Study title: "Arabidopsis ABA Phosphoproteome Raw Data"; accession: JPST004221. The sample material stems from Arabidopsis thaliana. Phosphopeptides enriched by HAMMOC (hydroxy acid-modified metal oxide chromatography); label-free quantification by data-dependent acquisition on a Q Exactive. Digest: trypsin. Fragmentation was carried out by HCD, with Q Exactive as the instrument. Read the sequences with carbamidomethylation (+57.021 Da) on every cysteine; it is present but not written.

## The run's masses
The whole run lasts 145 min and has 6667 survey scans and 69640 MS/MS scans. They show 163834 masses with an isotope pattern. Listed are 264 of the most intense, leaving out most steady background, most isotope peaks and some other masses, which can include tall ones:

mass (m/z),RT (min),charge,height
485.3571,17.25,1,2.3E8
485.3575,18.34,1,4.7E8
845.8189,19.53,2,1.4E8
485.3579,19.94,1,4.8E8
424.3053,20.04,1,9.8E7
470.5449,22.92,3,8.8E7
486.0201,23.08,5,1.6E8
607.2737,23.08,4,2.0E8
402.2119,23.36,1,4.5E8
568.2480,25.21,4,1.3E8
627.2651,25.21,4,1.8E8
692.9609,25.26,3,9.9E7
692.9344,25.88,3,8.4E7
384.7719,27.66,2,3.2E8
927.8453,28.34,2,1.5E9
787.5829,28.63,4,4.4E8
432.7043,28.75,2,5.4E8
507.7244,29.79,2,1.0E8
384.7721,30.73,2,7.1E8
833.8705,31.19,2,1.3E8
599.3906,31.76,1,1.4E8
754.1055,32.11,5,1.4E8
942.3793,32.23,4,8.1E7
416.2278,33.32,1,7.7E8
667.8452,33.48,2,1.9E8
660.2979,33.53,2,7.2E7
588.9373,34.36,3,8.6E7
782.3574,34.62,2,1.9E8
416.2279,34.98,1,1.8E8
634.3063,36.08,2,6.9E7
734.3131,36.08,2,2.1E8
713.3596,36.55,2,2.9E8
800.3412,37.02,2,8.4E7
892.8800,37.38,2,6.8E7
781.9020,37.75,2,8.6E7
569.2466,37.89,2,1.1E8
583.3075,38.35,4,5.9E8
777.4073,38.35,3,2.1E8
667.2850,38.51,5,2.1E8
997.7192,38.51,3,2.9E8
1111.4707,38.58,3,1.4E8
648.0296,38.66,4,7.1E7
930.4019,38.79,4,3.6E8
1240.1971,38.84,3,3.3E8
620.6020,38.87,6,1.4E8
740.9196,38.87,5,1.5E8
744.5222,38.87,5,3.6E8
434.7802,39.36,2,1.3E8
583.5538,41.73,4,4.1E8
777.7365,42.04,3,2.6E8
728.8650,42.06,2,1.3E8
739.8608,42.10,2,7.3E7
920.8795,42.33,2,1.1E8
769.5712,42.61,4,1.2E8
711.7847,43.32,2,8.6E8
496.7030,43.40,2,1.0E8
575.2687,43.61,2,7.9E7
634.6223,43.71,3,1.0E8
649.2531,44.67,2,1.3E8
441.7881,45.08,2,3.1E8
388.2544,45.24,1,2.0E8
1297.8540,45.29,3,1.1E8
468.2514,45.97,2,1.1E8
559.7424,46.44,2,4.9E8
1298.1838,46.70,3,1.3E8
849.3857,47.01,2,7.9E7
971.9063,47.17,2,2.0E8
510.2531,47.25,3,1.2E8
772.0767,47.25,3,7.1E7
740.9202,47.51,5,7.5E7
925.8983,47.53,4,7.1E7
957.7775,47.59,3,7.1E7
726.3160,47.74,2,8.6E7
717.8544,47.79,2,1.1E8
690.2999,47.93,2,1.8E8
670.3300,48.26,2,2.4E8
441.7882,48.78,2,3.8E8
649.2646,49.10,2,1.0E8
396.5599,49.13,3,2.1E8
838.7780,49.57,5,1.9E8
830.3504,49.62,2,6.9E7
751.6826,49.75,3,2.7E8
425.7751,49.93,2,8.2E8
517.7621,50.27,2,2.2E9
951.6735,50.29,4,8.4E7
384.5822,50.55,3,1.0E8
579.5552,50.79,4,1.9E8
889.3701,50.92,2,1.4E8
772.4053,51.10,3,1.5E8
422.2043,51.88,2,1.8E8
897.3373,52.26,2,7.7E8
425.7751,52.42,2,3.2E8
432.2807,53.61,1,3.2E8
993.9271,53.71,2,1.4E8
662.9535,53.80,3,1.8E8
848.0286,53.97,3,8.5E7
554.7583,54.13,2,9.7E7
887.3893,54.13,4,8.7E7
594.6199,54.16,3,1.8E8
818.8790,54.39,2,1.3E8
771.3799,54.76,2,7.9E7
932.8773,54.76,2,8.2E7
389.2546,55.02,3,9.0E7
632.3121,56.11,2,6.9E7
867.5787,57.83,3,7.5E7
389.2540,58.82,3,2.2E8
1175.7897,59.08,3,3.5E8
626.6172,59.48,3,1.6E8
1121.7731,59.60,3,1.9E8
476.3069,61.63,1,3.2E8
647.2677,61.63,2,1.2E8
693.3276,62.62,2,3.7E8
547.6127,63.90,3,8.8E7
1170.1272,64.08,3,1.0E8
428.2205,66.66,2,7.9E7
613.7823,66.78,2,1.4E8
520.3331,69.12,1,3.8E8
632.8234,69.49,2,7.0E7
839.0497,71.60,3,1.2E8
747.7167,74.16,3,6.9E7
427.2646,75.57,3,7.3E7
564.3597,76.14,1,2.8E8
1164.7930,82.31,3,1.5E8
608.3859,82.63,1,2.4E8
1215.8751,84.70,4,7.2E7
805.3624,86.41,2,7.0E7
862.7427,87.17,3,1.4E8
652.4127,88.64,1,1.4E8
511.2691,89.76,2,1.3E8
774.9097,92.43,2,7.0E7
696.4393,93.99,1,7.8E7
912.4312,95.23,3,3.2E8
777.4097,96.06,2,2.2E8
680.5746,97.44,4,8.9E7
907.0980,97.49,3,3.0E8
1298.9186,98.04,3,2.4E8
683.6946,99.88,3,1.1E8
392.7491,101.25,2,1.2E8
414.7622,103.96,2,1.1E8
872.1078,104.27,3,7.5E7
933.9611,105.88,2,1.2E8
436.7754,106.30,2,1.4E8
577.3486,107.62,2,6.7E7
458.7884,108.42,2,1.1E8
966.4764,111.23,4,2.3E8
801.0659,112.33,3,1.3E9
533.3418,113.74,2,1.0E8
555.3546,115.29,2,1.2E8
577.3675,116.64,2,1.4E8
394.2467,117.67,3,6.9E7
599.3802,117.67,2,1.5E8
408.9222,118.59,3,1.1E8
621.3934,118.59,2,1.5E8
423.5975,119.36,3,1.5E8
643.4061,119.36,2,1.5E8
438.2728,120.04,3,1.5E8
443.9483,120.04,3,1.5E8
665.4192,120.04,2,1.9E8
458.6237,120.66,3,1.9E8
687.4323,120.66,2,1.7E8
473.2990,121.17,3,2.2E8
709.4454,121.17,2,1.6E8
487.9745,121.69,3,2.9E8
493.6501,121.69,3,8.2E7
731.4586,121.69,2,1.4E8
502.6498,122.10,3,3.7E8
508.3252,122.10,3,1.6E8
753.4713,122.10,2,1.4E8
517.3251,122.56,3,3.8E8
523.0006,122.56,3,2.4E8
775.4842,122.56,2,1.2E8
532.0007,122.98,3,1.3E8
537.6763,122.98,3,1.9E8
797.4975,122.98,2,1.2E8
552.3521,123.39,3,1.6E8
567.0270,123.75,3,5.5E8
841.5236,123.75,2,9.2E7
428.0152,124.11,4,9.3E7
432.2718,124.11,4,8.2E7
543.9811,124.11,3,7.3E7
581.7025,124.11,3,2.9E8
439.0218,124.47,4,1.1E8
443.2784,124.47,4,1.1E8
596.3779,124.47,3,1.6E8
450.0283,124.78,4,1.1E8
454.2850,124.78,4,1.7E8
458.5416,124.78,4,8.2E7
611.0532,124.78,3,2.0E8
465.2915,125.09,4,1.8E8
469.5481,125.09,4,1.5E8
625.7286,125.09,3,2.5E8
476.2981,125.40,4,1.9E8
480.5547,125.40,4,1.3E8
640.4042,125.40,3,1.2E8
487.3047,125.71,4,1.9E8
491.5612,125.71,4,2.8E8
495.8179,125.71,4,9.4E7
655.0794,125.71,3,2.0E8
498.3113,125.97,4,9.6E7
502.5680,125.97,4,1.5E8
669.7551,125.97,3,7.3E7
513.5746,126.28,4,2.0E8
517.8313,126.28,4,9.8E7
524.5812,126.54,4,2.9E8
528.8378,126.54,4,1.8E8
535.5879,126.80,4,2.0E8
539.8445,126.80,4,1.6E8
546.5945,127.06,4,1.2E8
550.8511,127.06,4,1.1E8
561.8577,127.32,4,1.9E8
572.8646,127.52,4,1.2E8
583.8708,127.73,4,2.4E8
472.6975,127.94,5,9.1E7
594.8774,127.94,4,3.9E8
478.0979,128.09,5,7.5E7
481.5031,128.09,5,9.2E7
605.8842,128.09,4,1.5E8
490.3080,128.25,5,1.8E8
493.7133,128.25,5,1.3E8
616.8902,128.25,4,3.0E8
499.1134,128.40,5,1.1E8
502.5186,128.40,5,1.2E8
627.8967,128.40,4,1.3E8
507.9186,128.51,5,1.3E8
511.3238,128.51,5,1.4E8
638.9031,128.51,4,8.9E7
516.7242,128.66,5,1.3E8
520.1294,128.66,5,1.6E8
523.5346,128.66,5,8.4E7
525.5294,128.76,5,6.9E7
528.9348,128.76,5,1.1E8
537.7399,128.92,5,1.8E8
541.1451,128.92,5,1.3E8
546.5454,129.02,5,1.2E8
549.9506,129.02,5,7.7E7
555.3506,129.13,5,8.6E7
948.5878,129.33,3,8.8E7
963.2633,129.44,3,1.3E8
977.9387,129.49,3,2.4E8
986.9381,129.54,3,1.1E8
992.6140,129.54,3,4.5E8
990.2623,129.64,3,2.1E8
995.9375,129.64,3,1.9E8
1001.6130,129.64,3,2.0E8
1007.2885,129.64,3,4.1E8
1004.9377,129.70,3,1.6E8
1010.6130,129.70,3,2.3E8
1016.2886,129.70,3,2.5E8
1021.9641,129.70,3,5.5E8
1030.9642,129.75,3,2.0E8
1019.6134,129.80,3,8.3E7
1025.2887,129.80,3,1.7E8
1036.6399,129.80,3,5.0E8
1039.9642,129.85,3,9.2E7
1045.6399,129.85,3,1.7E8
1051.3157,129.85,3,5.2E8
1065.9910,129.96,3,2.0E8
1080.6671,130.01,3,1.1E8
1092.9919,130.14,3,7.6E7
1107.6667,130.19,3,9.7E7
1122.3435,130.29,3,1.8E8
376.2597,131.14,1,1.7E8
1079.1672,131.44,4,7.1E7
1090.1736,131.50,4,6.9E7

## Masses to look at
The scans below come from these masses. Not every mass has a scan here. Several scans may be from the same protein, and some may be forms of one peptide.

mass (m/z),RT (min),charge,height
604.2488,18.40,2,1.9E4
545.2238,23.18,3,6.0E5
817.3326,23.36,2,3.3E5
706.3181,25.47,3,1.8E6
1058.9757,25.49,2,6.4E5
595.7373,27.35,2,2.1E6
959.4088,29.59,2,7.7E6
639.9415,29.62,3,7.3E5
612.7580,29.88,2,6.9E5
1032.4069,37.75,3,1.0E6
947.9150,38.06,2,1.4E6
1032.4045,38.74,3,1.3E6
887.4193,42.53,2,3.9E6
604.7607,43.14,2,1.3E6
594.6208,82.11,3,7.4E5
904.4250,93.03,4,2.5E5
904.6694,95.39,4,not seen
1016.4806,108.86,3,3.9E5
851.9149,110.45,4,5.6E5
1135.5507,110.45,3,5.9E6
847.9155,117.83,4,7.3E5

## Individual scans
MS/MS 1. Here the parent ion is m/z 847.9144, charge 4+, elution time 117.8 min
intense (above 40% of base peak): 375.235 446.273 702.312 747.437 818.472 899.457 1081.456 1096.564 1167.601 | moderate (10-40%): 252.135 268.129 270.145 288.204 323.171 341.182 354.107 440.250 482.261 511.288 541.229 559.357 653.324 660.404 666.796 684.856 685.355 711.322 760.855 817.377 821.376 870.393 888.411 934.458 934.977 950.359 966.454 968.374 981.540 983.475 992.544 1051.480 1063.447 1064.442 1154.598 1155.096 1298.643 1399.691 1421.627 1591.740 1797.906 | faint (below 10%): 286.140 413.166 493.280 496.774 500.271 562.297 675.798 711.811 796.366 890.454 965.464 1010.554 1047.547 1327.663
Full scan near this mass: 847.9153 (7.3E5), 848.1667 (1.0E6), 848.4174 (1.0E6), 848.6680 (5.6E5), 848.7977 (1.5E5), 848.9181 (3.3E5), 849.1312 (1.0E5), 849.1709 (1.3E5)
Peptide matches:
1. SVS[Phospho]PTSNSQLPATAVAPSTLTMADYASTLASLR | about even
2. S[Phospho]VSPTSNSQLPATAVAPSTLTMADYASTLASLR | less likely
The fragments leave the site open.
Explained peaks for the leading candidate:
internal PAT-H2O: 252.135
internal PTS-H2O: 268.129
internal PAT: 270.145
internal PTS: 286.140
y2: 288.204
internal PATA: 341.182
b3: 354.107
y3: 375.235
internal PATAV: 440.250
y4: 446.273
internal PSTLT: 500.271
internal PATAVA: 511.288
y5: 559.357
y6: 660.404
y7: 747.437
y8: 818.472
b9-H3PO4: 870.393
y17-H2O²⁺: 890.454
y17²⁺: 899.457
y18²⁺: 934.977
b9-H2O: 950.359
b9: 968.374
y9: 981.540
b10-H3PO4: 983.475
b10-H2O: 1063.447
b10-H2O iso1: 1064.442
b10: 1081.456
y10: 1096.564
y23²⁺: 1154.598
y23²⁺ iso1: 1155.096
y11: 1167.601
y12: 1298.643
y13: 1399.691
b14: 1421.627
b16: 1591.740
y17: 1797.906

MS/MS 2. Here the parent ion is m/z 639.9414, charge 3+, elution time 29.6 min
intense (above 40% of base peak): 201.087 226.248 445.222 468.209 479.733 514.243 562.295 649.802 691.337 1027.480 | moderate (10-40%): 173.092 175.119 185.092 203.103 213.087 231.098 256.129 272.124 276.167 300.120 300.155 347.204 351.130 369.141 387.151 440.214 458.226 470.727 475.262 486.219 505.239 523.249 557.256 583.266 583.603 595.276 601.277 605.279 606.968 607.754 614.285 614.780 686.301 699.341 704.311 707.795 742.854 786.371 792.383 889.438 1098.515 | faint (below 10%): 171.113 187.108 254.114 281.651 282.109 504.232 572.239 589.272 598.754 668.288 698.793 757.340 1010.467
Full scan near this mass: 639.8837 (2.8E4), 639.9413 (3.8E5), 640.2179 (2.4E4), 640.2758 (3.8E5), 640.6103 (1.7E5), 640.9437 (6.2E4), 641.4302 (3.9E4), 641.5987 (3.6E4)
Peptide matches:
1. ETSSVAEASS[Phospho]PTESQATR | highly likely
2. ETSSVAEAS[Phospho]SPTESQATR | less likely
The fragments leave the site open.
Explained peaks for the leading candidate:
internal VA: 171.113
internal AT: 173.092
y1: 175.119
internal SV: 187.108
internal AE: 201.087
a2: 203.103
b2-H2O: 213.087
b2: 231.098
internal AEA-H2O: 254.114
internal AEA: 272.124
y2: 276.167
y5²⁺: 281.651
b3-H2O: 300.120
internal VAE: 300.155
y3: 347.204
b4-H2O: 387.151
y8²⁺: 445.222
y4: 475.262
y9-H3PO4²⁺: 479.733
b5-H2O: 486.219
b5: 504.232
y10-H3PO4²⁺: 523.249
b6-H2O: 557.256
y5: 562.295
y10²⁺: 572.239
y11-H2O²⁺: 598.754
y11²⁺: 607.754
b7-H2O: 686.301
y6: 691.337
y13-H2O²⁺: 698.793
b7: 704.311
y13²⁺: 707.795
y7: 792.383
y8: 889.438

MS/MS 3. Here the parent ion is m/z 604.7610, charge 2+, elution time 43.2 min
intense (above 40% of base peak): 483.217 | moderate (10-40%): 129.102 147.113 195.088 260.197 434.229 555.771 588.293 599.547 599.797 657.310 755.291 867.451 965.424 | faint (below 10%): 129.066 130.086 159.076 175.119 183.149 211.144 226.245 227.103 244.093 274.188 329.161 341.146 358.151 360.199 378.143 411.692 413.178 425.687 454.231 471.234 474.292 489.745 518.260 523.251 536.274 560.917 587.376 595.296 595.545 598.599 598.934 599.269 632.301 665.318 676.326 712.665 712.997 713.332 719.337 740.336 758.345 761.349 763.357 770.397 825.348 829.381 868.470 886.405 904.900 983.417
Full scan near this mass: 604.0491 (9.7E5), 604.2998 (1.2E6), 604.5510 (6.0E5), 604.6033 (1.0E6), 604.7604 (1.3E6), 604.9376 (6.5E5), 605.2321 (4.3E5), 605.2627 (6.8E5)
Peptide matches:
1. GGEPIS[Phospho]PMNAR | almost certain
Explained peaks:
y1: 175.119
internal PI-CO: 183.149
internal PI: 211.144
internal EP: 227.103
b3: 244.093
y6-H3PO4²⁺: 329.161
b4: 341.146
y3: 360.199
internal PIS[Phospho]: 378.143
y7-H2O²⁺: 425.687
y8-H3PO4²⁺: 434.229
b5: 454.231
y8²⁺: 483.217
b6-H3PO4: 523.251
precursor-H3PO4²⁺: 555.771
y5: 588.293
y6-H3PO4: 657.310
y6: 755.291
y7-H3PO4: 770.397
y8-H3PO4: 867.451
y8: 965.424

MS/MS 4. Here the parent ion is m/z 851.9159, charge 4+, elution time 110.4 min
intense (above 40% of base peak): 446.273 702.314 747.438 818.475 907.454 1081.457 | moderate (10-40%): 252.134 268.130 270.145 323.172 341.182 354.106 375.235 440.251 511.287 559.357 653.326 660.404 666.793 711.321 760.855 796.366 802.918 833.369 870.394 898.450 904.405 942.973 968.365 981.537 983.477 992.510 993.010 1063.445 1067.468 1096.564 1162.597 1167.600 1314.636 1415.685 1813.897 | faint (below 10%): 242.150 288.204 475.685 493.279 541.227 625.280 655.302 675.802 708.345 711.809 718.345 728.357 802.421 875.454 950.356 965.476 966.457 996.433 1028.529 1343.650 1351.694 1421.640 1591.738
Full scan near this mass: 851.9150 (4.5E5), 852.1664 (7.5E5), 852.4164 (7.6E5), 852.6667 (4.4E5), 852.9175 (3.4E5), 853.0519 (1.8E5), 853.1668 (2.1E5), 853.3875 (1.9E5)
Peptide matches:
1. SVS[Phospho]PTSNSQLPATAVAPSTLTM[Oxidation]ADYASTLASLR | about even
2. S[Phospho]VSPTSNSQLPATAVAPSTLTM[Oxidation]ADYASTLASLR | less likely
The fragments leave the site open.
Explained peaks for the leading candidate:
internal QL: 242.150
internal PAT-H2O: 252.134
internal PAT: 270.145
y2: 288.204
internal PATA: 341.182
b3: 354.106
y3: 375.235
internal PATAV: 440.251
y4: 446.273
internal PATAVA: 511.287
y5: 559.357
b7-H3PO4: 655.302
y6: 660.404
y13²⁺: 708.345
y7: 747.438
y8: 818.475
b9-H3PO4: 870.394
y17-CH4SO²⁺: 875.454
y17-H2O²⁺: 898.450
y17²⁺: 907.454
y18²⁺: 942.973
b9-H2O: 950.356
b9: 968.365
y9: 981.537
b10-H3PO4: 983.477
y19²⁺: 992.510
y19²⁺ iso1: 993.010
b10-H2O: 1063.445
b10: 1081.457
y10: 1096.564
y23²⁺: 1162.597
y11: 1167.600
y12: 1314.636
y13-CH4SO: 1351.694
y13: 1415.685
b14: 1421.640
b16: 1591.738
y17: 1813.897

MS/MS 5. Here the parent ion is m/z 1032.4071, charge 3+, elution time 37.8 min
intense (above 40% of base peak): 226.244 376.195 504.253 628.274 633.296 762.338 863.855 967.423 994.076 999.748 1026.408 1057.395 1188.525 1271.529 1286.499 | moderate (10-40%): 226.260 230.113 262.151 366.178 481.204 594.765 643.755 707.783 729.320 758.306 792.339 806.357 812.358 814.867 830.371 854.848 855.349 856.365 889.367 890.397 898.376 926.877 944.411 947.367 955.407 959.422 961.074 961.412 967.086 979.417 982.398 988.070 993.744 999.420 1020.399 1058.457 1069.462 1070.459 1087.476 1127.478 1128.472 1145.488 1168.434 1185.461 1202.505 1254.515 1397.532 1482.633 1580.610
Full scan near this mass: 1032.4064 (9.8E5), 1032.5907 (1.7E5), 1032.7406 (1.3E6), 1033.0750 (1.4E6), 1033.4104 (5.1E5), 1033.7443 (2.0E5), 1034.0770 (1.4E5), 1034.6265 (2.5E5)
Peptide matches:
1. LDHDFTTNNSGS[Phospho]PNTQTQS[Phospho]QEEQNSR | almost certain
Explained peaks:
internal TQ: 230.113
y2: 262.151
b3: 366.178
y3: 376.195
b4: 481.204
y4: 504.253
y10-H3PO4²⁺: 594.765
b5: 628.274
y5: 633.296
y10²⁺: 643.755
y11²⁺: 707.783
b6: 729.320
y12²⁺: 758.306
y6: 762.338
b15-H3PO4²⁺: 792.339
b7-H2O: 812.358
y14-H3PO4²⁺: 814.867
b7: 830.371
y14-H2O²⁺: 854.848
y14-NH3²⁺: 855.349
b16-H3PO4²⁺: 856.365
y14²⁺: 863.855
y7: 890.397
y16-H3PO4²⁺: 926.877
b8: 944.411
y8-H3PO4: 959.422
precursor-H3PO4³⁺: 999.748
precursor-H2O³⁺: 1026.408
y8: 1057.395
b9: 1058.457
y9-H3PO4: 1087.476
b10-H2O: 1127.478
b10-H2O iso1: 1128.472
b10: 1145.488
y9-NH3: 1168.434
y9: 1185.461
y10-H3PO4: 1188.525
b11: 1202.505
b12-H3PO4: 1271.529
y10: 1286.499
y11-NH3: 1397.532
b14-H3PO4: 1482.633
b14: 1580.610

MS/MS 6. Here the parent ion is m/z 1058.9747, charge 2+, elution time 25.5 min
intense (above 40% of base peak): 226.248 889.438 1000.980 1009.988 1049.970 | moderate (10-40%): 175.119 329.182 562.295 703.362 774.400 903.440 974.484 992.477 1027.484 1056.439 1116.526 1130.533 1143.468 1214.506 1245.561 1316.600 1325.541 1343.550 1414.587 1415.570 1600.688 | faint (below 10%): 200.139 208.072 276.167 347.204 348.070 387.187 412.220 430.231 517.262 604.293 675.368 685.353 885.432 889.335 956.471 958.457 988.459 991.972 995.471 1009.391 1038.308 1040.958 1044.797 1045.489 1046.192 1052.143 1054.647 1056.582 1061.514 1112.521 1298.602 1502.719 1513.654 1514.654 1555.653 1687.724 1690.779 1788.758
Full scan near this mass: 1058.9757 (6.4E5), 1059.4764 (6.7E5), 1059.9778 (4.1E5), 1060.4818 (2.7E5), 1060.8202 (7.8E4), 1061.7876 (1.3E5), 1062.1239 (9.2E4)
Compared with scan 2, the neutral mass is about 199.13 Da heavier. The peaks in common include scan 2's y1, y2, y3, y5 and y8. Shifted by that mass: scan 2's b2 to 430.231 (b4 here), b5 to 703.362 (b7 here), b7 to 903.440 (b9 here).
Peptide matches:
1. AKETSSVAEASS[Phospho]PTESQATR | almost certain
Explained peaks:
y1: 175.119
b2: 200.139
y2: 276.167
b3: 329.182
y3: 347.204
internal SVAE: 387.187
b4-H2O: 412.220
b4: 430.231
b5: 517.262
y5: 562.295
b6: 604.293
a7: 675.368
b7-H2O: 685.353
b7: 703.362
b8: 774.400
b9-H2O: 885.432
y8: 889.438
b9: 903.440
b10-H2O: 956.471
y9-H3PO4: 958.457
b10: 974.484
precursor-H3PO4²⁺: 1009.988
y10-H3PO4: 1045.489
precursor-H2O²⁺: 1049.970
y9: 1056.439
b11: 1061.514
y11-H3PO4: 1116.526
b12-H3PO4: 1130.533
y10: 1143.468
y11: 1214.506
y12-H3PO4: 1245.561
y13-H3PO4: 1316.600
y12: 1343.550
y13: 1414.587
y15-H3PO4: 1502.719
y14: 1513.654
y14 iso1: 1514.654
b15: 1555.653
y15: 1600.688
y16: 1687.724
y17-H3PO4: 1690.779
y17: 1788.758

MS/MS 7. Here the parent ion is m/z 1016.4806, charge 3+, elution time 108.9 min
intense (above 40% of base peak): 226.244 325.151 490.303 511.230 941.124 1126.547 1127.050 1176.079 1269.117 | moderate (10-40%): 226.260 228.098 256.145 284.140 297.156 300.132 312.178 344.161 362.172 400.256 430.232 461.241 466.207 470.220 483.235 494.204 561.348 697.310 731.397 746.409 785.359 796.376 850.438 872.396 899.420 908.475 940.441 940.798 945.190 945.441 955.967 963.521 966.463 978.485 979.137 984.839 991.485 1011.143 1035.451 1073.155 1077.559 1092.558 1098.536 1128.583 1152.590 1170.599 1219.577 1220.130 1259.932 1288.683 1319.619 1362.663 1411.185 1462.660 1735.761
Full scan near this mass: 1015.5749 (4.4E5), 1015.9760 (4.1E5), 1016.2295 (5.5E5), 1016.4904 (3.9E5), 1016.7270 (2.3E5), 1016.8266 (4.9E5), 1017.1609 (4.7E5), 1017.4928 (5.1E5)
Peptide matches:
1. [Acetyl]-ANPWWVGNVAIGGVES[Phospho]PVTSSAPSLHHR | highly likely
Explained peaks:
b2: 228.098
a3: 297.156
y2: 312.178
b3: 325.151
internal PWW: 470.220
a4: 483.235
b4-NH3: 494.204
b4: 511.230
b5: 697.310
y6: 746.409
b6: 796.376
y17-H3PO4²⁺: 850.438
y17²⁺: 899.420
y26³⁺: 940.798
y26³⁺ iso1: 941.124
y18²⁺: 955.967
y19²⁺: 991.485
y22-H3PO4²⁺: 1077.559
y10: 1092.558
y22²⁺: 1126.547
y22²⁺ iso1: 1127.050
y23²⁺: 1176.079
y24-H3PO4²⁺: 1220.130
y24²⁺: 1269.117
y12: 1288.683

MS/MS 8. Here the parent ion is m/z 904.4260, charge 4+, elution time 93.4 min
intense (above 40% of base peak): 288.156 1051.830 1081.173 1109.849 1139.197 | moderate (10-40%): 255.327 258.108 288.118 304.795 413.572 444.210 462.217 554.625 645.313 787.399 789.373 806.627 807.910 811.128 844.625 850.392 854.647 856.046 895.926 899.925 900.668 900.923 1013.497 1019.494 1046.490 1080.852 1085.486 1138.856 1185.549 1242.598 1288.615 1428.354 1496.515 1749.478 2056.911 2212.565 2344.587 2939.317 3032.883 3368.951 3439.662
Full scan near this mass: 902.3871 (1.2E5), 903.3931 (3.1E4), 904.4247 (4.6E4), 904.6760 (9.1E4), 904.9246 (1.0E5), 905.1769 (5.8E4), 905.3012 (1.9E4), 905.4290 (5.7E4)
Peptide matches:
1. SLSSSPDNGSSLLSLDSVSS[Phospho]PTKPHGTDVTFASEK | about even
2. SLSSSPDNGSSLLSLDS[Phospho]VSSPTKPHGTDVTFASEK | less likely
3. SLSSSPDNGSSLLSLDSVS[Phospho]SPTKPHGTDVTFASEK | less likely
The fragments leave the site open.
Explained peaks for the leading candidate:
internal ASE: 288.118
b3: 288.156
b5-H2O: 444.210
b5: 462.217
y15²⁺: 807.910
precursor-H2O⁴⁺: 899.925
y30³⁺: 1051.830
y31³⁺: 1080.852
y20²⁺: 1085.486
y32³⁺: 1109.849
y33³⁺: 1138.856
y33³⁺ iso1: 1139.197
y22²⁺: 1185.549
y12: 1288.615

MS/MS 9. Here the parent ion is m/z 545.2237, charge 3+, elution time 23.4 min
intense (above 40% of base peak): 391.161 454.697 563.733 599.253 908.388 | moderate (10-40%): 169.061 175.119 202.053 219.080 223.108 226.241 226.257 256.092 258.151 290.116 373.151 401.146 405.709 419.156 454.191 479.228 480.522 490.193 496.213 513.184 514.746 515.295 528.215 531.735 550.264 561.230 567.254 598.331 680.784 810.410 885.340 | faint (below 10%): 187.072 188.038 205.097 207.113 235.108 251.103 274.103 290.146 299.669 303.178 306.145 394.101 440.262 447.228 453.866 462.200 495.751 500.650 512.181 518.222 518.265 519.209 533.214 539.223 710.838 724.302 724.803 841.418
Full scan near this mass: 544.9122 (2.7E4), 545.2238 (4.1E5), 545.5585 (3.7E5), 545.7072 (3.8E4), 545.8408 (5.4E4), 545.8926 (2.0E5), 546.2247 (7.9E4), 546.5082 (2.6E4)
Peptide matches:
1. EGSYAAM[Oxidation]PDT[Phospho]PKDR | almost certain
Explained peaks:
b2-H2O: 169.061
y1: 175.119
b2: 187.072
internal YA-CO: 207.113
internal AM[Oxidation]: 219.080
internal SY-CO: 223.108
internal YA: 235.108
internal SY: 251.103
b3-H2O: 256.092
y4²⁺: 258.151
b3: 274.103
internal AAM[Oxidation]: 290.116
y2: 290.146
y5-H3PO4²⁺: 299.669
internal YAA: 306.145
internal PDT[Phospho]: 394.101
y7-H3PO4²⁺: 405.709
b4-H2O: 419.156
y11³⁺: 454.191
y7²⁺: 454.697
y8-H3PO4²⁺: 479.228
b5-H2O: 490.193
y8-CH4SO²⁺: 496.213
y9-H3PO4²⁺: 514.746
y4: 515.295
y8-H2O²⁺: 519.209
y8²⁺: 528.215
y9-CH4SO²⁺: 531.735
precursor-H2O³⁺: 539.223
y10-H3PO4²⁺: 550.264
b6-H2O: 561.230
y9²⁺: 563.733
y10-CH4SO²⁺: 567.254
y5-H3PO4: 598.331
y10²⁺: 599.253
y11²⁺: 680.784
y12²⁺: 724.302
y12²⁺ iso1: 724.803
y7-H3PO4: 810.410
y7: 908.388

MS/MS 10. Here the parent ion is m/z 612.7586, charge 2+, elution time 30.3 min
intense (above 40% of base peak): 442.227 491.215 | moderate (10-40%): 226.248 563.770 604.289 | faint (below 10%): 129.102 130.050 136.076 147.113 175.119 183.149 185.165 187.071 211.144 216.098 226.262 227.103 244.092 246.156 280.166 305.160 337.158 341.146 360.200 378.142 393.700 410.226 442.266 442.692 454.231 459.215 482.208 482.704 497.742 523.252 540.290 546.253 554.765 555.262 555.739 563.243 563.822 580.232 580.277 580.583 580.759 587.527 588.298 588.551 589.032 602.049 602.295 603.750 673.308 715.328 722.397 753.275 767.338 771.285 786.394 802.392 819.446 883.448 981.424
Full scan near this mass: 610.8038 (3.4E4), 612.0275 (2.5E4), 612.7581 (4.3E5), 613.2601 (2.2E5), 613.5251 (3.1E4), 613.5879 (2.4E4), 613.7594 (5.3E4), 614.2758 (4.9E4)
Relative to scan 3, this peptide measures about 16.00 Da heavier. The peaks in common include that scan's b3, b4, b5, y1 and y3. Shifted by that mass, divided by the ion's charge: scan 3's y5 to 604.289, y6 to 771.285, y8 to 981.424, y8²⁺ to 491.215.
Peptide matches:
1. GGEPIS[Phospho]PM[Oxidation]NAR | almost certain
Explained peaks:
y1: 175.119
internal PI-CO: 183.149
internal GE: 187.071
internal PI: 211.144
a3: 216.098
internal EP: 227.103
b3: 244.092
y2: 246.156
y6-H3PO4²⁺: 337.158
b4: 341.146
y3: 360.200
internal PIS[Phospho]: 378.142
y7-H3PO4²⁺: 393.700
y8-H3PO4²⁺: 442.227
y7²⁺: 442.692
b5: 454.231
y8-CH4SO²⁺: 459.215
y8-H2O²⁺: 482.208
y8-NH3²⁺: 482.704
y8²⁺: 491.215
b6-H3PO4: 523.252
y5-CH4SO: 540.290
y9²⁺: 555.739
precursor-H3PO4²⁺: 563.770
precursor-CH4SO²⁺: 580.759
precursor-H2O²⁺: 603.750
y5: 604.289
y6-H3PO4: 673.308
y6-H2O: 753.275
b8-H3PO4: 767.338
y6: 771.285
y7-H3PO4: 786.394
y8-H3PO4: 883.448
y8: 981.424

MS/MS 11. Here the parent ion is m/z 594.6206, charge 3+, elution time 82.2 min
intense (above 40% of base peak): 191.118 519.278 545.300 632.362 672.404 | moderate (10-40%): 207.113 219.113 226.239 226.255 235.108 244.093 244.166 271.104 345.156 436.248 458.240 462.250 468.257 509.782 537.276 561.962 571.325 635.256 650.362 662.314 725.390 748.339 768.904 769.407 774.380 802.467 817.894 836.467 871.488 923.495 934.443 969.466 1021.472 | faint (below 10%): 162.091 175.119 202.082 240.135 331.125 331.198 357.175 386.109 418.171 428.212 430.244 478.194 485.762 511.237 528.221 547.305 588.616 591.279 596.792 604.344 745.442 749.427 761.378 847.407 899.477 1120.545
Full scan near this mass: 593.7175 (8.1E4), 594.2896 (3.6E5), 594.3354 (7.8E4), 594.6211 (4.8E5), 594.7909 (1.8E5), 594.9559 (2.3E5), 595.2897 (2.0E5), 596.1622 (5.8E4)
Peptide matches:
1. FSDQLAVSSVLS[Phospho]PSHK | highly likely
Explained peaks:
a2: 207.113
b2: 235.108
internal SDQ: 331.125
internal DQL: 357.175
internal DQLA: 428.212
y9-H3PO4²⁺: 462.250
y4: 468.257
b4: 478.194
y9²⁺: 511.237
y5-H3PO4: 537.276
y11-H3PO4²⁺: 547.305
precursor-H3PO4³⁺: 561.962
precursor-H2O³⁺: 588.616
b5: 591.279
y5: 635.256
y6-H3PO4: 650.362
b6: 662.314
y14-H3PO4²⁺: 725.390
y6: 748.339
y7-H3PO4: 749.427
b7: 761.378
y15-H3PO4²⁺: 768.904
y15-H3PO4²⁺ iso1: 769.407
y14²⁺: 774.380
y15²⁺: 817.894
y8-H3PO4: 836.467
y7: 847.407
y9-H3PO4: 923.495
y8: 934.443
y9: 1021.472
y10: 1120.545

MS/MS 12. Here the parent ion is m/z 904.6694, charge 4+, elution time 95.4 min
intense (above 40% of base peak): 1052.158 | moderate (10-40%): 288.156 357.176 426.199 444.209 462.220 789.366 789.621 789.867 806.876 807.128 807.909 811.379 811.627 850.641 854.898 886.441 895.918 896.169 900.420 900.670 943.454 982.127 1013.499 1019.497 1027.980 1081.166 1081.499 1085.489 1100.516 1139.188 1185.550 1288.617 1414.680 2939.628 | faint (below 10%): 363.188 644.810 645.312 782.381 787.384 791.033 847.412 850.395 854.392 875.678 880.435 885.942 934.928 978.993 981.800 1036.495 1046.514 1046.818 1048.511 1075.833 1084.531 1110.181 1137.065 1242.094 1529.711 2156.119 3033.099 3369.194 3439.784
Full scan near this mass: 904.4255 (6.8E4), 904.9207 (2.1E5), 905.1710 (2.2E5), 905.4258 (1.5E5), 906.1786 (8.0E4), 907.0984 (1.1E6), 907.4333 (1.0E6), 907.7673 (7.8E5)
Peptide matches:
1. SLSSSPDN[Deamidated]GSSLLSLDSVS[Phospho]SPTKPHGTDVTFASEK | more likely than not
2. SLSSSPDNGSSLLSLDSVSS[Phospho]PTKPHGTDVTFASEK isolated at M+1 | less likely
Explained peaks for the leading candidate:
b3: 288.156
b4-H2O: 357.176
y3: 363.188
b5-H2O: 444.209
b5: 462.220
y12²⁺: 644.810
y12²⁺ iso1: 645.312
y15²⁺: 807.909
y17-H3PO4²⁺: 885.942
y17-H3PO4²⁺ iso1: 886.441
precursor-NH3⁴⁺: 900.420
precursor-NH3⁴⁺ iso1: 900.670
y17²⁺: 934.928
y19-H3PO4²⁺: 978.993
y19²⁺: 1027.980
y10-H2O: 1036.495
y30³⁺: 1052.158
y31³⁺: 1081.166
y31³⁺ iso1: 1081.499
y20²⁺: 1085.489
y32³⁺: 1110.181
y33³⁺: 1139.188
y22²⁺: 1185.550
y23²⁺: 1242.094
y12: 1288.617

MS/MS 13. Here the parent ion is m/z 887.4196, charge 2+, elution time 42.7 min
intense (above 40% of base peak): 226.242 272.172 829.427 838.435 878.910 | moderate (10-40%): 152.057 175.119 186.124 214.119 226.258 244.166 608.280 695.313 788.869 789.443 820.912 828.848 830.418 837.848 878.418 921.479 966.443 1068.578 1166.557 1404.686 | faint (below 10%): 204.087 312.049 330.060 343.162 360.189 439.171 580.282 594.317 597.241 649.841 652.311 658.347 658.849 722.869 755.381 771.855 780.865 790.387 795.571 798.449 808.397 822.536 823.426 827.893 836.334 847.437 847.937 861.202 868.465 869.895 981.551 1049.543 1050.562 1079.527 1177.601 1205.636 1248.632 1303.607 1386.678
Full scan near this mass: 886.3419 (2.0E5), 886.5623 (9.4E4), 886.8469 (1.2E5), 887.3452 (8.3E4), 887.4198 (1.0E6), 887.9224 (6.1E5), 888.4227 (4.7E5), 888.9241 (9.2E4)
Peptide matches:
1. NVEQHSLLQQASS[Phospho]PR | almost certain
Explained peaks:
y1: 175.119
a2: 186.124
b2: 214.119
y2: 272.172
b3: 343.162
y3: 439.171
a5: 580.282
y5: 597.241
b5: 608.280
y11²⁺: 652.311
b6: 695.313
y7-H3PO4: 755.381
y13-H2O²⁺: 771.855
y13²⁺: 780.865
b7-H2O: 790.387
b7: 808.397
y7-NH3: 836.334
precursor-H3PO4²⁺: 838.435
y8-H3PO4: 868.465
precursor-H2O²⁺: 878.418
precursor-NH3²⁺: 878.910
b8: 921.479
y8: 966.443
y9-H3PO4: 981.551
b9: 1049.543
y10-H3PO4: 1068.578
y9: 1079.527
y10: 1166.557
b10: 1177.601
y11-H3PO4: 1205.636
b11: 1248.632
y11: 1303.607
b13-H3PO4: 1404.686

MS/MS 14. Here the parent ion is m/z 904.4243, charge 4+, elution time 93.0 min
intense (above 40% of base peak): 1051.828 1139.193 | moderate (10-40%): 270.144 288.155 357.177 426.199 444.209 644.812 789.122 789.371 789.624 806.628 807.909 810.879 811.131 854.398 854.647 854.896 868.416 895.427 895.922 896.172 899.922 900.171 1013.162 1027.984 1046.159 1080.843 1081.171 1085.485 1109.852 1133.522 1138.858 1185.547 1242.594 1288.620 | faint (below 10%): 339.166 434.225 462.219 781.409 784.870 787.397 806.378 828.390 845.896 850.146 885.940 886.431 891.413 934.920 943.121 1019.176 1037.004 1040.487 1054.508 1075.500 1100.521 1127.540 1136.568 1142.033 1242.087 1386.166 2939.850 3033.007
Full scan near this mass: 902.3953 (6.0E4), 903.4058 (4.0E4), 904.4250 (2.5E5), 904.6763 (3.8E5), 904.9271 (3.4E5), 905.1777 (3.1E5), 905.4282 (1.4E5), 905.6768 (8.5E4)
Peptide matches:
1. SLSSSPDNGSSLLSLDSVSS[Phospho]PTKPHGTDVTFASEK | highly likely
Explained peaks:
b3-H2O: 270.144
b3: 288.155
b4-H2O: 357.177
y4: 434.225
b5-H2O: 444.209
b5: 462.219
y12²⁺: 644.812
y7: 781.409
y15²⁺: 807.909
y23³⁺: 828.390
b25³⁺: 854.398
y17-H3PO4²⁺: 885.940
y16²⁺: 891.413
precursor-H2O⁴⁺: 899.922
precursor-NH3⁴⁺: 900.171
y17²⁺: 934.920
y27³⁺: 943.121
y19²⁺: 1027.984
y30³⁺: 1051.828
y10: 1054.508
y31³⁺: 1080.843
y31³⁺ iso1: 1081.171
y20²⁺: 1085.485
y32³⁺: 1109.852
y21-NH3²⁺: 1133.522
y22-H3PO4²⁺: 1136.568
y33³⁺: 1138.858
y33³⁺ iso1: 1139.193
y21²⁺: 1142.033
y22²⁺: 1185.547
y23²⁺: 1242.087
y23²⁺ iso1: 1242.594
y12: 1288.620

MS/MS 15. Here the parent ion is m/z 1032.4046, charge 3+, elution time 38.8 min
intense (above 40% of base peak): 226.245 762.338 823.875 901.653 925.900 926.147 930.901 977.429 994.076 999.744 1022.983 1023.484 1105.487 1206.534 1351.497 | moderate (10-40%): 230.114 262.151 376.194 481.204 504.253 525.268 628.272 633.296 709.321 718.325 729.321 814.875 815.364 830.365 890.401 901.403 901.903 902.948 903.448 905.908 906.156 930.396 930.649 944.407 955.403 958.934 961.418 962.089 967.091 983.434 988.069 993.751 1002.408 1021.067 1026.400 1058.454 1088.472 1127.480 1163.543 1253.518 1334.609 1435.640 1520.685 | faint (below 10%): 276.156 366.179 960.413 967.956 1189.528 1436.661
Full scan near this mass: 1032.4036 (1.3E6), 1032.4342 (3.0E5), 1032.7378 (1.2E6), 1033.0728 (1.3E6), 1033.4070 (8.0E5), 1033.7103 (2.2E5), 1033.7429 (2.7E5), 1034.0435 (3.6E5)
The same precursor as scan 5. A modification may sit on another residue here, which would move the fragments between the two sites. The peaks in common include scan 5's b8, b9, y2, y3, y4, y5, y6 and y7.
Peptide matches:
1. LDHDFTTNNS[Phospho]GS[Phospho]PNTQTQSQEEQNSR | almost certain
Explained peaks:
internal TQ: 230.114
y2: 262.151
b3: 366.179
y3: 376.194
b4: 481.204
y4: 504.253
b5: 628.272
y5: 633.296
y12-H2O²⁺: 709.321
y12²⁺: 718.325
b6: 729.321
y6: 762.338
y14-NH3²⁺: 815.364
y14²⁺: 823.875
b7: 830.365
y7: 890.401
b8: 944.407
y8: 977.429
precursor-H3PO4³⁺: 999.744
precursor-H2O³⁺: 1026.400
b9: 1058.454
y9: 1105.487
b10-H3PO4: 1127.480
y10: 1206.534
b12-H3PO4: 1351.497
y12: 1435.640

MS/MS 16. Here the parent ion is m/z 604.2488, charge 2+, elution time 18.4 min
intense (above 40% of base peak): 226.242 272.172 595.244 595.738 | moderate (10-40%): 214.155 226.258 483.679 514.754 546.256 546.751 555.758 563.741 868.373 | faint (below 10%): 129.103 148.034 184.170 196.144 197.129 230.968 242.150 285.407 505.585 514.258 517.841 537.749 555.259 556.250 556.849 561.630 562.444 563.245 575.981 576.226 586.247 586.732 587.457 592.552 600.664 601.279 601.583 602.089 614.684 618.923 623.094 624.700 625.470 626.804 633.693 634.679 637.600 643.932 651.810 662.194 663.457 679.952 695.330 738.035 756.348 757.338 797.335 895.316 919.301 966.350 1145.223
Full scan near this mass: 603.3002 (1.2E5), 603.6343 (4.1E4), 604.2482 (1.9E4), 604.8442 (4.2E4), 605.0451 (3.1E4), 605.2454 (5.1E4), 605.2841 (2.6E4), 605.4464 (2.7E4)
Peptide matches:
1. QLAGDM[Oxidation]HS[Phospho]PR | highly likely
Explained peaks:
a2: 214.155
b2: 242.150
y2: 272.172
y8²⁺: 483.679
precursor-H3PO4²⁺: 555.259
y4: 576.226
precursor-H2O²⁺: 595.244
precursor-NH3²⁺: 595.738
y7-H3PO4: 797.335
y8-H3PO4: 868.373
y7: 895.316
b8-NH3: 919.301
y8: 966.350

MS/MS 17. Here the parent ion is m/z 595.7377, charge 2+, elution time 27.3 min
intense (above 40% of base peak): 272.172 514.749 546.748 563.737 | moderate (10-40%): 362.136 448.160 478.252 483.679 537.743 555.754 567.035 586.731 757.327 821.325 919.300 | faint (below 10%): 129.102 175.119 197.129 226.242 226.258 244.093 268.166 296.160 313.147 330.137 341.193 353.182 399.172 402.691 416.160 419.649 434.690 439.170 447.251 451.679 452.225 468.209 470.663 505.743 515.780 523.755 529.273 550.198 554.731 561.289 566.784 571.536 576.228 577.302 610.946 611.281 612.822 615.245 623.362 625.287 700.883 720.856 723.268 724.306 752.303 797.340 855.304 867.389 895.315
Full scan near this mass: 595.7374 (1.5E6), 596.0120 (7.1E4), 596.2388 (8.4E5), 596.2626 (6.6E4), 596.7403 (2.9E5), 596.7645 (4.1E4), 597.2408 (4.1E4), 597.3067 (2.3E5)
Relative to scan 16, this peptide measures about 17.02 Da lighter. The peaks in common include that scan's y2, y4, y7 and y8²⁺.
Peptide matches:
1. [Gln->pyro-Glu]-QLAGDM[Oxidation]HS[Phospho]PR | almost certain
Explained peaks:
y1: 175.119
a2: 197.129
internal AGD: 244.093
a3: 268.166
y2: 272.172
b3: 296.160
y5-H3PO4²⁺: 313.147
y5-CH4SO²⁺: 330.137
y3-H3PO4: 341.193
b4: 353.182
y5²⁺: 362.136
y7-H3PO4²⁺: 399.172
y7-CH4SO²⁺: 416.160
y6²⁺: 419.649
y8-H3PO4²⁺: 434.690
y3: 439.170
y7²⁺: 448.160
y8-CH4SO²⁺: 451.679
b5: 468.209
y4-H3PO4: 478.252
y8²⁺: 483.679
precursor-H3PO4²⁺: 546.748
precursor-CH4SO²⁺: 563.737
y4: 576.228
precursor-H2O²⁺: 586.731
b6: 615.245
y5-H3PO4: 625.287
y5: 723.268
a7: 724.306
b7: 752.303
y7-H3PO4: 797.340
b8-H3PO4: 821.325
b8-CH4SO: 855.304
y7: 895.315
b8: 919.300

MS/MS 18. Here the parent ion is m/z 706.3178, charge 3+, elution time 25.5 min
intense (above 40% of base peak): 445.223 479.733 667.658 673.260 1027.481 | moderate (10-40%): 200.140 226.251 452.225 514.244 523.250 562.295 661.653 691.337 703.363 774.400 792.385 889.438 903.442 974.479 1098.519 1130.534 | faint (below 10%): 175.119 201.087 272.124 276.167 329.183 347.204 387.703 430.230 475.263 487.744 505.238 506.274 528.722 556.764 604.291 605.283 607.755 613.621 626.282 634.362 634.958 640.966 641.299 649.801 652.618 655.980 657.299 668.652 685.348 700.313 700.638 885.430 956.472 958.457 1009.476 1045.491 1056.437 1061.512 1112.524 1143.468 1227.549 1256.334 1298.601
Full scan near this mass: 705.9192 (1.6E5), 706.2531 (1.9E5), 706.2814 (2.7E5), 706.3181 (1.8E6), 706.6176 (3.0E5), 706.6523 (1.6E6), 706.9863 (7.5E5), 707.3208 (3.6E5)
Same neutral mass as scan 6, at another charge and at about the same time. The peaks in common include scan 6's b11, y1, y2, y3, y5, y8, y9 and y10.
Peptide matches:
1. AKETSSVAEASS[Phospho]PTESQATR | almost certain
Explained peaks:
y1: 175.119
b2: 200.140
internal AE: 201.087
internal AEA: 272.124
y2: 276.167
b3: 329.183
y3: 347.204
b8²⁺: 387.703
b4: 430.230
y8²⁺: 445.223
b9²⁺: 452.225
y4: 475.263
y9-H3PO4²⁺: 479.733
b10²⁺: 487.744
y10-H3PO4²⁺: 523.250
y9²⁺: 528.722
y5: 562.295
b6: 604.291
y11²⁺: 607.755
b7-H2O: 685.348
y6: 691.337
precursor-H2O³⁺: 700.313
precursor-NH3³⁺: 700.638
b7: 703.363
b8: 774.400
y7: 792.385
b9-H2O: 885.430
y8: 889.438
b9: 903.442
b10-H2O: 956.472
y9-H3PO4: 958.457
b10: 974.479
y10-H3PO4: 1045.491
y9: 1056.437
b11: 1061.512
b12-H3PO4: 1130.534
y10: 1143.468

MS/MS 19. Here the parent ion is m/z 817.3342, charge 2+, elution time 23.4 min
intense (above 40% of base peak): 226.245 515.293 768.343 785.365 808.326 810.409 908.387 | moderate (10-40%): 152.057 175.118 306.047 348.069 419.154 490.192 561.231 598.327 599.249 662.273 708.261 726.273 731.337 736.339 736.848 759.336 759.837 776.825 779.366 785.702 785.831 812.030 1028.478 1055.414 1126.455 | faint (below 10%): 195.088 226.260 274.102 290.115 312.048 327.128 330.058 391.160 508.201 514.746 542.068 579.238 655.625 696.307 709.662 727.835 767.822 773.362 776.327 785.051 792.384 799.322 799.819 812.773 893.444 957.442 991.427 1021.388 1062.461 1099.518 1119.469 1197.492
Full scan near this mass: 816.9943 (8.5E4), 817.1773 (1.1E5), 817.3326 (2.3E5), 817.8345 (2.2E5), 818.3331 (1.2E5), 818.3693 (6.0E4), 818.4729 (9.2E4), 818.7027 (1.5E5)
Same neutral mass as scan 9, at another charge and at about the same time. The peaks in common include that scan's b3, y1, y4, y7 and y10²⁺.
Peptide matches:
1. EGSYAAM[Oxidation]PDT[Phospho]PKDR | almost certain
Explained peaks:
y1: 175.118
b3: 274.102
internal AAM[Oxidation]: 290.115
b4-H2O: 419.154
b5-H2O: 490.192
b5: 508.201
y9-H3PO4²⁺: 514.746
y4: 515.293
b6-H2O: 561.231
b6: 579.238
y5-H3PO4: 598.327
y10²⁺: 599.249
b7-CH4SO: 662.273
y5: 696.307
b7-H2O: 708.261
b7: 726.273
precursor-H3PO4²⁺: 768.343
precursor-H2O²⁺: 808.326
y7-H3PO4: 810.409
y7: 908.387
y8-H3PO4: 957.442
y8-CH4SO: 991.427
b10-H3PO4: 1021.388
y9-H3PO4: 1028.478
y8: 1055.414
y9-CH4SO: 1062.461
y10-H3PO4: 1099.518
y9: 1126.455
y10: 1197.492

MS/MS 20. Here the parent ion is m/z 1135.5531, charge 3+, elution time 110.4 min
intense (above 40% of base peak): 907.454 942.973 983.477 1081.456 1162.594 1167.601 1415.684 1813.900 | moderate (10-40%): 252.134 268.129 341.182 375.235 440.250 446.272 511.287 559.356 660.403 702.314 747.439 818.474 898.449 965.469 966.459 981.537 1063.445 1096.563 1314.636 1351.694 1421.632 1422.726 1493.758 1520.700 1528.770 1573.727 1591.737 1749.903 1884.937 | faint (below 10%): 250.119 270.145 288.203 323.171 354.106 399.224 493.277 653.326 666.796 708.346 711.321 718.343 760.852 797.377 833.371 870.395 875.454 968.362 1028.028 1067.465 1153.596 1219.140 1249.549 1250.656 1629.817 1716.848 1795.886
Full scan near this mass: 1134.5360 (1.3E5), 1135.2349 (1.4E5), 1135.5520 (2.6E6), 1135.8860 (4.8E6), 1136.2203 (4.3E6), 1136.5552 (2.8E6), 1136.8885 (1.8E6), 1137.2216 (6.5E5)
Peptide matches:
1. SVS[Phospho]PTSNSQLPATAVAPSTLTM[Oxidation]ADYASTLASLR | more likely than not
2. S[Phospho]VSPTSNSQLPATAVAPSTLTM[Oxidation]ADYASTLASLR | less likely
The fragments leave the site open.
Explained peaks for the leading candidate:
internal PAT-H2O: 252.134
internal PAT: 270.145
y2: 288.203
internal PATA: 341.182
b3: 354.106
y3: 375.235
internal PSTL: 399.224
internal PATAV: 440.250
y4: 446.272
internal PATAVA: 511.287
y5: 559.356
y6: 660.403
y13²⁺: 708.346
y7: 747.439
y8: 818.474
b9-H3PO4: 870.395
y17-CH4SO²⁺: 875.454
y17-H2O²⁺: 898.449
y17²⁺: 907.454
y18²⁺: 942.973
y9: 981.537
b10-H3PO4: 983.477
y20²⁺: 1028.028
b10-H2O: 1063.445
b10: 1081.456
y10: 1096.563
y23-H2O²⁺: 1153.596
y23²⁺: 1162.594
y11: 1167.601
y24²⁺: 1219.140
b12: 1249.549
y12: 1314.636
y13-CH4SO: 1351.694
y13: 1415.684
b14: 1421.632
b15-H3PO4: 1422.726
b16-H3PO4: 1493.758
b15: 1520.700
y14: 1528.770
b16-H2O: 1573.727
b16: 1591.737
y15: 1629.817
y16: 1716.848
y17-CH4SO: 1749.903
y17-H2O: 1795.886
y17: 1813.900
y18: 1884.937

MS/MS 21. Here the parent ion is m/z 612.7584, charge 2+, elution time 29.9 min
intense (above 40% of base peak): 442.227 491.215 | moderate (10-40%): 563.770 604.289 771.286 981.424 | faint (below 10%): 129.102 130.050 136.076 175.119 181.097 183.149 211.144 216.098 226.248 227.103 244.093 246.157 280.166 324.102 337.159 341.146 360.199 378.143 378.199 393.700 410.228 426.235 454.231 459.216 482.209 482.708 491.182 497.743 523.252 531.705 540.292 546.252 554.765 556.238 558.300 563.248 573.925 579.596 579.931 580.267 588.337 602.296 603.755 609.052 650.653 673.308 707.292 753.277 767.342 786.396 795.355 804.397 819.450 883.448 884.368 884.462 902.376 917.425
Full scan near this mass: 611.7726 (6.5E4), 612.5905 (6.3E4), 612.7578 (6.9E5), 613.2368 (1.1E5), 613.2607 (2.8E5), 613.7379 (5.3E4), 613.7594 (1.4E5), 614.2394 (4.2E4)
The same precursor as scan 10 and at about the same time. Recurring here: scan 10's b5, y1, y2, y3, y5, y6, y8 and y8²⁺.
Peptide matches:
1. GGEPIS[Phospho]PM[Oxidation]NAR | almost certain
Explained peaks:
y1: 175.119
internal PI-CO: 183.149
internal PI: 211.144
a3: 216.098
internal EP: 227.103
b3: 244.093
y2: 246.157
y6-H3PO4²⁺: 337.159
b4: 341.146
y3: 360.199
internal PIS[Phospho]: 378.143
y7-H3PO4²⁺: 393.700
a5: 426.235
y8-H3PO4²⁺: 442.227
b5: 454.231
y8-CH4SO²⁺: 459.216
y8-H2O²⁺: 482.209
y8-H2O²⁺ iso1: 482.708
y8²⁺: 491.215
b6-H3PO4: 523.252
y5-CH4SO: 540.292
precursor-H3PO4²⁺: 563.770
precursor-H2O²⁺: 603.755
y5: 604.289
y6-H3PO4: 673.308
y6-CH4SO: 707.292
y6-H2O: 753.277
b8-H3PO4: 767.342
y6: 771.286
y7-H3PO4: 786.396
y8-H3PO4: 883.448
y7: 884.368
y8-CH4SO: 917.425
y8: 981.424

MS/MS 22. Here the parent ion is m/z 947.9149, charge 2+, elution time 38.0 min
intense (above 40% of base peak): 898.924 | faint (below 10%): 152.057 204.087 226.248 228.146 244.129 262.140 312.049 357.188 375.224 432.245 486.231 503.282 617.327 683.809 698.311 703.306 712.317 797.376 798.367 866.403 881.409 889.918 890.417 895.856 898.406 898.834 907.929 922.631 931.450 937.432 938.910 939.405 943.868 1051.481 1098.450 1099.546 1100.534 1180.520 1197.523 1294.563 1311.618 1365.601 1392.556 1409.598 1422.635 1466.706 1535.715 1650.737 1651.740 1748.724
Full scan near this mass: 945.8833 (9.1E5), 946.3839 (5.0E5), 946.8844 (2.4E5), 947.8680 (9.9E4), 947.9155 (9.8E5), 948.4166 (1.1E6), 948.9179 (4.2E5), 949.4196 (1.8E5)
Peptide matches:
1. RAEEPDVS[Phospho]ANENAGLDK | almost certain
Explained peaks:
b2: 228.146
y2-H2O: 244.129
y2: 262.140
b3: 357.188
y3: 375.224
y4: 432.245
b4: 486.231
y5: 503.282
y6: 617.327
b6: 698.311
b7: 797.376
b8-H3PO4: 866.403
precursor-H3PO4²⁺: 898.924
y9: 931.450
b9-H3PO4: 937.432
precursor-H2O²⁺: 938.910
precursor-NH3²⁺: 939.405
b10-H3PO4: 1051.481
y10: 1098.450
y11-H3PO4: 1099.546
b11-H3PO4: 1180.520
y11: 1197.523
b12-H3PO4: 1294.563
y13-H3PO4: 1311.618
b13-H3PO4: 1365.601
b12: 1392.556
y13: 1409.598
b14-H3PO4: 1422.635
b15-H3PO4: 1535.715
b16-H3PO4: 1650.737
b16-H3PO4 iso1: 1651.740
b16: 1748.724

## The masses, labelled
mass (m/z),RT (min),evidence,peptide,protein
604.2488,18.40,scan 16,QLAGDM[Oxidation]HS[Phospho]PR,At5g12850
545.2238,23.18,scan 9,EGSYAAM[Oxidation]PDT[Phospho]PKDR,SWC4
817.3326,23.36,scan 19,EGSYAAM[Oxidation]PDT[Phospho]PKDR,SWC4
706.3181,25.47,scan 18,AKETSSVAEASS[Phospho]PTESQATR,At1g75190 (Q9FRL0)
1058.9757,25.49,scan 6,AKETSSVAEASS[Phospho]PTESQATR,At1g75190 (Q9FRL0)
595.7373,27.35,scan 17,[Gln->pyro-Glu]-QLAGDM[Oxidation]HS[Phospho]PR,At5g12850
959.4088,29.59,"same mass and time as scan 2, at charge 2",ETSSVAEASS[Phospho]PTESQATR (site uncertain),At1g75190 (Q9FRL0)
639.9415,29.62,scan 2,ETSSVAEASS[Phospho]PTESQATR (site uncertain),At1g75190 (Q9FRL0)
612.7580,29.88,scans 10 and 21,GGEPIS[Phospho]PM[Oxidation]NAR,At5g12850
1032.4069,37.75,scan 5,LDHDFTTNNSGS[Phospho]PNTQTQS[Phospho]QEEQNSR,AHL15
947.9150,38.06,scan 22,RAEEPDVS[Phospho]ANENAGLDK,SWC4
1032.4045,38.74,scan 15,LDHDFTTNNS[Phospho]GS[Phospho]PNTQTQSQEEQNSR,AHL15
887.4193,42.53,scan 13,NVEQHSLLQQASS[Phospho]PR,At5g12850
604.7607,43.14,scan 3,GGEPIS[Phospho]PMNAR,At5g12850
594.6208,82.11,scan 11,FSDQLAVSSVLS[Phospho]PSHK,At5g12850
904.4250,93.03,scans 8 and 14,SLSSSPDNGSSLLSLDSVSS[Phospho]PTKPHGTDVTFASEK,At5g12850
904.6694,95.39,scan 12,SLSSSPDN[Deamidated]GSSLLSLDSVS[Phospho]SPTKPHGTDVTFASEK (modification uncertain),At5g12850
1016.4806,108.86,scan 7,[Acetyl]-ANPWWVGNVAIGGVES[Phospho]PVTSSAPSLHHR,AHL15
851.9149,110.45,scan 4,SVS[Phospho]PTSNSQLPATAVAPSTLTM[Oxidation]ADYASTLASLR (site uncertain),SWC4
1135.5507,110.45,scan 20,SVS[Phospho]PTSNSQLPATAVAPSTLTM[Oxidation]ADYASTLASLR (site uncertain),SWC4
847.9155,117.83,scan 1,SVS[Phospho]PTSNSQLPATAVAPSTLTMADYASTLASLR (site uncertain),SWC4

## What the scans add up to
- Scans 1, 4, 9, 19, 20 and 22: 3 peptides of SWR1-complex protein 4 (SWC4, Q8VZL6). These scans cover residues 242-258, 267-299 and 382-395 of its 441 residues.
- Scans 2, 6 and 18: 2 peptides of At1g75190 (At1g75190, Q9FRL0). These scans cover residues 9-28 of its 131 residues.
- Scans 3, 8, 10, 11, 12, 13, 14, 16, 17 and 21: 5 peptides of Zinc finger CCCH domain-containing protein 56 (At5g12850, Q9LXV4). These scans cover residues 202-236, 467-476, 505-520 and 548-573 of its 706 residues.
- Scans 5, 7 and 15: 2 peptides of AT-hook motif nuclear-localized protein 15 (AHL15, Q9M2S3). These scans cover residues 2-29 and 46-71 of its 310 residues.